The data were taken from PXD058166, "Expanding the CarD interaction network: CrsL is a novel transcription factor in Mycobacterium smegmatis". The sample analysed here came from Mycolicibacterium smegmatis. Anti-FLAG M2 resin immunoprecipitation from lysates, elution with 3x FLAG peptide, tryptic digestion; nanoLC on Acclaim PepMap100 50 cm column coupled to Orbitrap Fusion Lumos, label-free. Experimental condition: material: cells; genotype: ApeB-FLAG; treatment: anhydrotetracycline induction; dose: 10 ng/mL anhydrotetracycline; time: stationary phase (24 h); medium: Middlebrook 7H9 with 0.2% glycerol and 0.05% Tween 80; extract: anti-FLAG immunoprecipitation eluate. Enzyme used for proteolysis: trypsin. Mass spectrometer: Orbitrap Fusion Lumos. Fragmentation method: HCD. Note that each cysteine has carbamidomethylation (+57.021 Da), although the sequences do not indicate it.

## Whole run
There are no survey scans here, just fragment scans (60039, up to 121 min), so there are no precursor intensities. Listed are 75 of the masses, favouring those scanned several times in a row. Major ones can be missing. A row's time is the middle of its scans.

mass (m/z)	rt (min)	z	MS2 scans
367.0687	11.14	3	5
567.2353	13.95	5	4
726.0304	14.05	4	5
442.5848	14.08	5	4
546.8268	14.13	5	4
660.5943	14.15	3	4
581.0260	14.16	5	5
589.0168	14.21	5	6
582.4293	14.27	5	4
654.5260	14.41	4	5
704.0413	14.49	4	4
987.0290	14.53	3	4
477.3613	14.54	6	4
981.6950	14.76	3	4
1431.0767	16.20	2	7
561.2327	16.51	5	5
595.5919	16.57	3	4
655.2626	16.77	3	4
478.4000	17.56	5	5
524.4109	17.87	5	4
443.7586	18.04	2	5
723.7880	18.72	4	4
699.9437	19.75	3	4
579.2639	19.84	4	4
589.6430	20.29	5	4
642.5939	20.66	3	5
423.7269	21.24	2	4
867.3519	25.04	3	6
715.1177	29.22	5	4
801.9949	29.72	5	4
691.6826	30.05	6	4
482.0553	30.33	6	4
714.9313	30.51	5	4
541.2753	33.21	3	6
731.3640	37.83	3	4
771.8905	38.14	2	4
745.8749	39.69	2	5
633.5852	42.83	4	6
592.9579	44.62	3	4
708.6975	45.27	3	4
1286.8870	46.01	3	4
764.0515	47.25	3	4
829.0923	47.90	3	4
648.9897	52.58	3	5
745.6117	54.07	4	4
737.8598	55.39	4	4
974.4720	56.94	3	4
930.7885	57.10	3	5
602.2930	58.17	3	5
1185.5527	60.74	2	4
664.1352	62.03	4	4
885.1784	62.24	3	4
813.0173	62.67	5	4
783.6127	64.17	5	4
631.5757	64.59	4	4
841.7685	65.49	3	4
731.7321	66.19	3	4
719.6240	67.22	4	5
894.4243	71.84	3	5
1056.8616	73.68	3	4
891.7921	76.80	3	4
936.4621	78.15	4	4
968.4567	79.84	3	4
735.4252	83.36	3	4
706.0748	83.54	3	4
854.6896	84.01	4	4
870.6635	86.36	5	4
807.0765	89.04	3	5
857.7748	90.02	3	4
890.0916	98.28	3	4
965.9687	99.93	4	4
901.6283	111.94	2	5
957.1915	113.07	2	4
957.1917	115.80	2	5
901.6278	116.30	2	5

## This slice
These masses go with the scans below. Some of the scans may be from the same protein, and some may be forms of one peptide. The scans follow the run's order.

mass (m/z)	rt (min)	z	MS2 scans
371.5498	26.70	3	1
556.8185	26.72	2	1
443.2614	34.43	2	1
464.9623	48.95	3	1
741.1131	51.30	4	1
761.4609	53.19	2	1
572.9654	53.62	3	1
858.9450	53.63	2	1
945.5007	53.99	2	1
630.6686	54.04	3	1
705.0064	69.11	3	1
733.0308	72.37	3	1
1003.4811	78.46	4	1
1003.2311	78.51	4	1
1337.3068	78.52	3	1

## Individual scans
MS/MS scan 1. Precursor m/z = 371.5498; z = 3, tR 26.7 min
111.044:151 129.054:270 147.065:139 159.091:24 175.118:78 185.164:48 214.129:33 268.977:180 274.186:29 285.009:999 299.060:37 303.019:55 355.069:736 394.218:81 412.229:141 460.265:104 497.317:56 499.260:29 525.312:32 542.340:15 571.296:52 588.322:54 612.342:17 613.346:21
Leading candidate: RGPTLQWVR
P(correct): 0.99
Matched peaks: 159.091: Imm-W | 175.118: y1 | 214.129: b2 | 274.186: y2 | 394.218: b4-H2O | 412.229: b4 | 460.265: y3 | 497.317: a5 | 525.312: b5 | 571.296: y4-NH3 | 588.322: y4

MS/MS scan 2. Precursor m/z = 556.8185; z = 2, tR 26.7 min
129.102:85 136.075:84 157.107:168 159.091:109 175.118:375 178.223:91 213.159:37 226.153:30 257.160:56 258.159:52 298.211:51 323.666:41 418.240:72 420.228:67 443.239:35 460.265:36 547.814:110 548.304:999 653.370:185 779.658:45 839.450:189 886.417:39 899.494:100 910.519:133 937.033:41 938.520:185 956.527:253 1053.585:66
Leading candidate: RGPTLQWVR
P(correct): 0.99
Matched peaks: 157.107: y1-H2O | 159.091: Imm-W | 175.118: y1 | 257.160: y2-NH3 | 420.228: b7^2 | 443.239: y3-NH3 | 460.265: y3 | 547.814: precursor-H2O^2 | 548.304: precursor-NH3^2 | 653.370: b6 | 839.450: b7 | 910.519: a8 | 938.520: b8 | 956.527: y8

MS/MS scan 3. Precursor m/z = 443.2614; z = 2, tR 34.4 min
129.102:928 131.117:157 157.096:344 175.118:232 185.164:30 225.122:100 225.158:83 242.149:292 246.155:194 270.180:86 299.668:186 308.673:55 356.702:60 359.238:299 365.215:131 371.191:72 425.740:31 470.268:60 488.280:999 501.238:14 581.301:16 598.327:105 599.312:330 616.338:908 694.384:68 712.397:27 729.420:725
Leading candidate: GVLQELAR
P(correct): 0.99
Matched peaks: 129.102: a2 | 157.096: b2 | 175.118: y1 | 242.149: int LQ | 246.155: y2 | 270.180: b3 | 299.668: y5-H2O^2 | 308.673: y5^2 | 356.702: y6-NH3^2 | 359.238: y3 | 365.215: y6^2 | 371.191: int LQE | 470.268: y4-H2O | 488.280: y4 | 598.327: y5-H2O | 599.312: y5-NH3 | 616.338: y5 | 712.397: y6-NH3 | 729.420: y6

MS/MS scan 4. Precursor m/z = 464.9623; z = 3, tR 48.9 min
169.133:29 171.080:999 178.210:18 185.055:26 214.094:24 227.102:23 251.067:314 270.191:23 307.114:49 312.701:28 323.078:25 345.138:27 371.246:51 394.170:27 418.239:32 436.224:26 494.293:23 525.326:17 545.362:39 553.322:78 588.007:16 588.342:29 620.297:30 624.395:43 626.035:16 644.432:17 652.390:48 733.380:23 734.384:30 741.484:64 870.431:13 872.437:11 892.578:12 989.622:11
Leading candidate: LRPWVPVVSLVK
P(correct): 0.90
Matched peaks: 270.191: b2 | 371.246: y7^2 | 525.326: a4 | 545.362: y5 | 553.322: b4 | 624.395: a5 | 644.432: y6 | 652.390: b5 | 741.484: y7

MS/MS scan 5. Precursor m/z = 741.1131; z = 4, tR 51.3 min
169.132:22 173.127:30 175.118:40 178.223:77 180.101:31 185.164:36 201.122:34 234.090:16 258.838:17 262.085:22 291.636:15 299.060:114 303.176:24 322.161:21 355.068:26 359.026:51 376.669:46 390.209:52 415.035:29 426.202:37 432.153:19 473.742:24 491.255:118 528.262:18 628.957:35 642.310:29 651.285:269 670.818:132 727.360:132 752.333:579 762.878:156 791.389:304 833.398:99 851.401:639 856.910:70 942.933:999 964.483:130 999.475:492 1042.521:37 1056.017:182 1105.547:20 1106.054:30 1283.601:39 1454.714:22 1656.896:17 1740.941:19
Leading candidate: LGEAAGGHRDTFAGLAGMGDLIVTCTSQR
P(correct): 0.98
Matched peaks: 173.127: int VT-CO | 175.118: y1 | 201.122: int VT | 234.090: int TC-CO | 262.085: int TC | 303.176: y2 | 376.669: y6^2 | 390.209: y3 | 426.202: y7^2 | 473.742: y8-H2O^2 | 491.255: y4 | 628.957: b20^3 | 642.310: b13^2 | 651.285: y5 | 670.818: b14^2 | 727.360: b15^2 | 752.333: y6 | 762.878: b16^2 | 791.389: b17^2 | 833.398: y7-H2O | 851.401: y7 | 856.910: b18^2 | 942.933: b20^2 | 964.483: y8 | 999.475: b21^2 | 1056.017: b22^2 | 1105.547: b23^2 | 1106.054: b23^2 isotope | 1283.601: b13

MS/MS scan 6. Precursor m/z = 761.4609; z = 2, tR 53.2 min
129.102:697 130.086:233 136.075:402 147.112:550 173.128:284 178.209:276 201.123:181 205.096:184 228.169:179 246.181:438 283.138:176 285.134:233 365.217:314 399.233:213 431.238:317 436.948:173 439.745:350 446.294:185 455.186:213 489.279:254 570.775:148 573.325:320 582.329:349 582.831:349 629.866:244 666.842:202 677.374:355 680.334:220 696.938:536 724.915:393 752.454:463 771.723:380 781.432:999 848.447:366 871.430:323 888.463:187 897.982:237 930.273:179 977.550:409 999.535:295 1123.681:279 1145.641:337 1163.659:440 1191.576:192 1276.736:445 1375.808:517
Leading candidate: ELRPWVPVVSLVK
P(correct): 0.99
Matched peaks: 129.102: y1-H2O | 130.086: y1-NH3 | 147.112: y1 | 173.128: int SL-CO | 201.123: int SL | 228.169: y2-H2O | 246.181: y2 | 399.233: b3 | 439.745: b7^2 | 446.294: y4 | 489.279: b8^2 | 573.325: b10-H2O^2 | 582.329: b10^2 | 582.831: b10^2 isotope | 629.866: b11-H2O^2 | 696.938: y12^2 | 752.454: precursor-H2O^2 | 781.432: b6 | 977.550: b8 | 1123.681: y10 | 1145.641: b10-H2O | 1163.659: b10 | 1276.736: b11 | 1375.808: b12

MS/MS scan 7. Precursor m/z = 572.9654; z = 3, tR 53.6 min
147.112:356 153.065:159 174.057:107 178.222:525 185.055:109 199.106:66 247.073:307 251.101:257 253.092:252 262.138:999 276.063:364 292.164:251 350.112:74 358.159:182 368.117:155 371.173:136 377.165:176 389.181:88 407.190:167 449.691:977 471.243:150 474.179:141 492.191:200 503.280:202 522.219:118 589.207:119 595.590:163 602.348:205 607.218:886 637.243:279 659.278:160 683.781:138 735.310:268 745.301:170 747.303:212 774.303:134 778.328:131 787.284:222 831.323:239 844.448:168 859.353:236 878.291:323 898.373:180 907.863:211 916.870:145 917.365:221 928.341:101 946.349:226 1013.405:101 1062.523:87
Leading candidate: IDEIIASMNQVAEGVK
P(correct): 0.90
Matched peaks: 147.112: y1 | 358.159: b3 | 471.243: b4 | 503.280: y5 | 602.348: y6 | 844.448: y8 | 1062.523: y10

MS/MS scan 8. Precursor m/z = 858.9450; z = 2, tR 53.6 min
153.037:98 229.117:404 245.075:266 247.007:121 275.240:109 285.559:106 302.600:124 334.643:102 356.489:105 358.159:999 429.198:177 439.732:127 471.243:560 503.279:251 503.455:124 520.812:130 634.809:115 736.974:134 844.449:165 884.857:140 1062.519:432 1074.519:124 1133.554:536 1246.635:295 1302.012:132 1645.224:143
Same neutral mass as scan 7, in a different charge state and at about the same time. Recurring here: scan 7's b3, b4, y5, y8 and y10.
Leading candidate: IDEIIASMNQVAEGVK
P(correct): 0.90
Matched peaks: 229.117: b2 | 245.075: int DE | 358.159: b3 | 471.243: b4 | 503.279: y5 | 844.449: y8 | 1062.519: y10 | 1133.554: y11 | 1246.635: y12

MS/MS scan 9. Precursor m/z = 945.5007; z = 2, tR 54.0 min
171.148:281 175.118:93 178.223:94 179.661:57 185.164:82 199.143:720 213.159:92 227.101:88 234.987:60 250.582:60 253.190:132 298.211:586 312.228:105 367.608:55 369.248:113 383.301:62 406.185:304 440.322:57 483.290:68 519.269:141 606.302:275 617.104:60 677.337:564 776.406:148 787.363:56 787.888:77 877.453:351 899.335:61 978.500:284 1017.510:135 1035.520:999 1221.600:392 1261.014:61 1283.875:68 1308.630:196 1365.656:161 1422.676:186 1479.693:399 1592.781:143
Leading candidate: VVVLGGGSWGTTVASICAR
P(correct): 0.99
Matched peaks: 171.148: a2 | 175.118: y1 | 185.164: int VL-CO | 199.143: b2 | 213.159: int VL | 298.211: b3 | 312.228: int VVL | 369.248: int VVLG | 406.185: y3 | 519.269: y4 | 606.302: y5 | 677.337: y6 | 776.406: y7 | 787.888: y16-H2O^2 | 877.453: y8 | 978.500: y9 | 1017.510: y10-H2O | 1035.520: y10 | 1221.600: y11 | 1308.630: y12 | 1365.656: y13 | 1422.676: y14 | 1479.693: y15 | 1592.781: y16

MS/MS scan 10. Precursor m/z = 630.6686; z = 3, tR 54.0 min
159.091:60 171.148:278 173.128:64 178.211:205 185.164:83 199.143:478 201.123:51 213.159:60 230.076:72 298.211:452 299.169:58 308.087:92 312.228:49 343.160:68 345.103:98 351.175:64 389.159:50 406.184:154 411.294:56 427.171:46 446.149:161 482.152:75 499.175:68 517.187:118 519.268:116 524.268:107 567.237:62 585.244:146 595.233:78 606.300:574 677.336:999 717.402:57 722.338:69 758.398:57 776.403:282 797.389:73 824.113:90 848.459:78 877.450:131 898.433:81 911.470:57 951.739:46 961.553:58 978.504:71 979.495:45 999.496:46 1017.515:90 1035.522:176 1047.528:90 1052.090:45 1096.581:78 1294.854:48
The same neutral mass as scan 9, at another charge and at about the same time. Shared peaks include scan 9's y3, y4, y5, y6, y7, y8, y9 and y10.
Leading candidate: VVVLGGGSWGTTVASICAR
P(correct): 0.99
Matched peaks: 159.091: Imm-W | 171.148: a2 | 173.128: int TV-CO | 185.164: int VL-CO | 199.143: b2 | 201.123: int TV | 213.159: int VL | 298.211: b3 | 312.228: int VVL | 389.159: y3-NH3 | 406.184: y3 | 411.294: b4 | 519.268: y4 | 606.300: y5 | 677.336: y6 | 758.398: y7-H2O | 776.403: y7 | 877.450: y8 | 978.504: y9 | 1017.515: y10-H2O | 1035.522: y10 | 1096.581: b12-H2O

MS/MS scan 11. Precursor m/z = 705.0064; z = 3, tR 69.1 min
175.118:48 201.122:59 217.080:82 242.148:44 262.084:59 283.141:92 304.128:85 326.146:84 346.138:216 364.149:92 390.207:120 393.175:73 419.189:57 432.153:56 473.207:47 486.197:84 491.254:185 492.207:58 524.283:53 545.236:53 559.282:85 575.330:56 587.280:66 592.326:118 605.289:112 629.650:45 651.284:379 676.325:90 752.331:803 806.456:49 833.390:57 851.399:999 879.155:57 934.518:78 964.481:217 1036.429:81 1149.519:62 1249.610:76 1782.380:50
Against scan 5, the neutral mass is about 848.43 Da lighter. Recurring here: that scan's y1, y3, y4, y5, y6, y7 and y8.
Leading candidate: DTFAGLAGMGDLIVTCTSQR
P(correct): 0.99
Matched peaks: 175.118: y1 | 201.122: int VT | 217.080: b2 | 242.148: int AGL | 262.084: int TC | 326.146: y5^2 | 346.138: b3-H2O | 364.149: b3 | 390.207: y3 | 491.254: y4 | 492.207: b5 | 587.280: b6-H2O | 605.289: b6 | 651.284: y5 | 676.325: b7 | 752.331: y6 | 833.390: y7-H2O | 851.399: y7 | 964.481: y8 | 1036.429: b11 | 1149.519: b12 | 1249.610: y11

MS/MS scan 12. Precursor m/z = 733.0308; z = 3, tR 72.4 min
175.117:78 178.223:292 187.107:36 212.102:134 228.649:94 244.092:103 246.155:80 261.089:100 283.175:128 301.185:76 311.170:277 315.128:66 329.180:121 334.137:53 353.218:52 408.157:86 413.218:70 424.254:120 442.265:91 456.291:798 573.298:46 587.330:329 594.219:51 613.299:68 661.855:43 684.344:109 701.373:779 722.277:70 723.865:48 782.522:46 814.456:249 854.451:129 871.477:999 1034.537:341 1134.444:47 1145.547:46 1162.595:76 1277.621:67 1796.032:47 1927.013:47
Leading candidate: AASVIMEFADQYGLNMPIAR
P(correct): 0.99
Matched peaks: 175.117: y1 | 187.107: int SV | 212.102: b3-H2O | 228.649: y4^2 | 244.092: int DQ | 246.155: y2 | 261.089: int ME | 301.185: a4 | 311.170: b4-H2O | 315.128: int ADQ | 329.180: b4 | 334.137: int FAD | 408.157: int MEF | 413.218: int MPIA | 424.254: b5-H2O | 442.265: b5 | 456.291: y4 | 573.298: b6 | 587.330: y5 | 701.373: y6 | 814.456: y7 | 854.451: y8-NH3 | 871.477: y8 | 1034.537: y9 | 1162.595: y10 | 1277.621: y11

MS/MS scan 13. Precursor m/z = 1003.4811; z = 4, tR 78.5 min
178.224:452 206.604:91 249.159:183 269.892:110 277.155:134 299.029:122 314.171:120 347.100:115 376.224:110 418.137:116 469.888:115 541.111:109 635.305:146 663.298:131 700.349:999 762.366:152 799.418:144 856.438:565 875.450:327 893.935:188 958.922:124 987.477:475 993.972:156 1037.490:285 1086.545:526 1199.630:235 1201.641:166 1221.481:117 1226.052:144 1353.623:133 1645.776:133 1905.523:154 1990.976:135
Leading candidate: YLGDDVVLPDSLTATNDFSEAAACADVIVMGVPSHGFR picked at isotope +1
P(correct): 0.80
Also possible: YLGDDVVLPDSLTATN(+0.98)DFSEAAACADVIVMGVPSHGFR (0.10)
Either deamidation, or the instrument picked a heavier isotope.
Matched peaks under the best match: 249.159: a2 | 277.155: b2 | 314.171: int DVV | 347.100: int CAD | 418.137: int ACAD | 635.305: a6 | 663.298: b6 | 700.349: y6 | 762.366: b7 | 799.418: y7 | 856.438: y8 | 875.450: b8 | 893.935: y17^2 | 987.477: y9 | 993.972: y19^2 | 1037.490: y20^2 | 1086.545: y10 | 1199.630: y11 | 1353.623: y26-NH3^2

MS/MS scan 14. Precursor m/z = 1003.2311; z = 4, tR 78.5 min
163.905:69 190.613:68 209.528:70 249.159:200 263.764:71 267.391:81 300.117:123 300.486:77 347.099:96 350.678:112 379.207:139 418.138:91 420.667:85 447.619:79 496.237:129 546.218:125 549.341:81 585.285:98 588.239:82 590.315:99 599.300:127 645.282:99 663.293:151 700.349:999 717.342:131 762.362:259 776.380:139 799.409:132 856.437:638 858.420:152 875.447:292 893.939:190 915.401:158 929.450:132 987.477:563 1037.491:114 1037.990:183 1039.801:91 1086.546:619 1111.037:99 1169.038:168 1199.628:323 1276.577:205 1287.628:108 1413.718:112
Leading candidate: YLGDDVVLPDSLTATNDFSEAAACADVIVMGVPSHGFR
P(correct): 0.90
Matched peaks: 249.159: a2 | 300.117: int PDS | 347.099: int CAD | 350.678: y6^2 | 379.207: y3 | 418.138: int ACAD | 546.218: b5-H2O | 585.285: y5-H2O | 645.282: b6-H2O | 663.293: b6 | 700.349: y6 | 762.362: b7 | 799.409: y7 | 856.437: y8 | 858.420: y16^2 | 875.447: b8 | 893.939: y17^2 | 929.450: y18^2 | 987.477: y9 | 1037.491: y20^2 | 1037.990: y20^2 isotope | 1086.546: y10 | 1199.628: y11 | 1287.628: b12 | 1413.718: y13

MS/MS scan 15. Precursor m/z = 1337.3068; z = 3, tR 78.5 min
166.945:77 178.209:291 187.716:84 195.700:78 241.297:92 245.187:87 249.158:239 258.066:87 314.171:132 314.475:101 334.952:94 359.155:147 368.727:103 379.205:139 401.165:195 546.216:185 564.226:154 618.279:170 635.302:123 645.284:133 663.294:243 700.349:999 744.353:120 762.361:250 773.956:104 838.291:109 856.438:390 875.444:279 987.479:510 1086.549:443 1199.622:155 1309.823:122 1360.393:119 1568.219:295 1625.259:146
Same neutral mass as scan 14, in a different charge state and at about the same time. The peaks in common include that scan's b7, b8, y3, y6, y8, y9, y10 and y11.
Leading candidate: YLGDDVVLPDSLTATNDFSEAAACADVIVMGVPSHGFR
P(correct): 0.90
Matched peaks: 249.158: a2 | 314.171: int DVV | 359.155: int SEAA | 379.205: y3 | 401.165: int LGDD | 546.216: b5-H2O | 564.226: b5 | 635.302: a6 | 645.284: b6-H2O | 663.294: b6 | 700.349: y6 | 744.353: b7-H2O | 762.361: b7 | 856.438: y8 | 875.444: b8 | 987.479: y9 | 1086.549: y10 | 1199.622: y11 | 1568.219: y30^2

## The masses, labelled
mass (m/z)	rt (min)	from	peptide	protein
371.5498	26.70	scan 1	RGPTLQWVR	gpsA
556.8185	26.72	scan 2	RGPTLQWVR	gpsA
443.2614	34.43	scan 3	GVLQELAR	gpsA
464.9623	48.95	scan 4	LRPWVPVVSLVK	gpsA
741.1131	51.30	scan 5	LGEAAGGHRDTFAGLAGMGDLIVTCTSQR	gpsA
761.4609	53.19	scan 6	ELRPWVPVVSLVK	gpsA
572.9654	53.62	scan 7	IDEIIASMNQVAEGVK	gpsA
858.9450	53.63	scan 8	IDEIIASMNQVAEGVK	gpsA
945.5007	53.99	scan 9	VVVLGGGSWGTTVASICAR	gpsA
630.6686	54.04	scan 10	VVVLGGGSWGTTVASICAR	gpsA
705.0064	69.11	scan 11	DTFAGLAGMGDLIVTCTSQR	gpsA
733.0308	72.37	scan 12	AASVIMEFADQYGLNMPIAR	gpsA
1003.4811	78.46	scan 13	YLGDDVVLPDSLTATNDFSEAAACADVIVMGVPSHGFR picked at isotope +1 (uncertain)	gpsA
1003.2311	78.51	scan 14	YLGDDVVLPDSLTATNDFSEAAACADVIVMGVPSHGFR	gpsA
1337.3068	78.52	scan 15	YLGDDVVLPDSLTATNDFSEAAACADVIVMGVPSHGFR	gpsA

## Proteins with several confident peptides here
- Scans 1, 2, 3, 4, 5, 6, 7, 8, 9, 10, 11, 12, 13, 14 and 15: 10 peptides of Glycerol-3-phosphate dehydrogenase [NAD(P)+] (gpsA, A0QRJ6). These scans cover residues 10-37, 54-112, 229-257 and 273-308 of its 341 residues.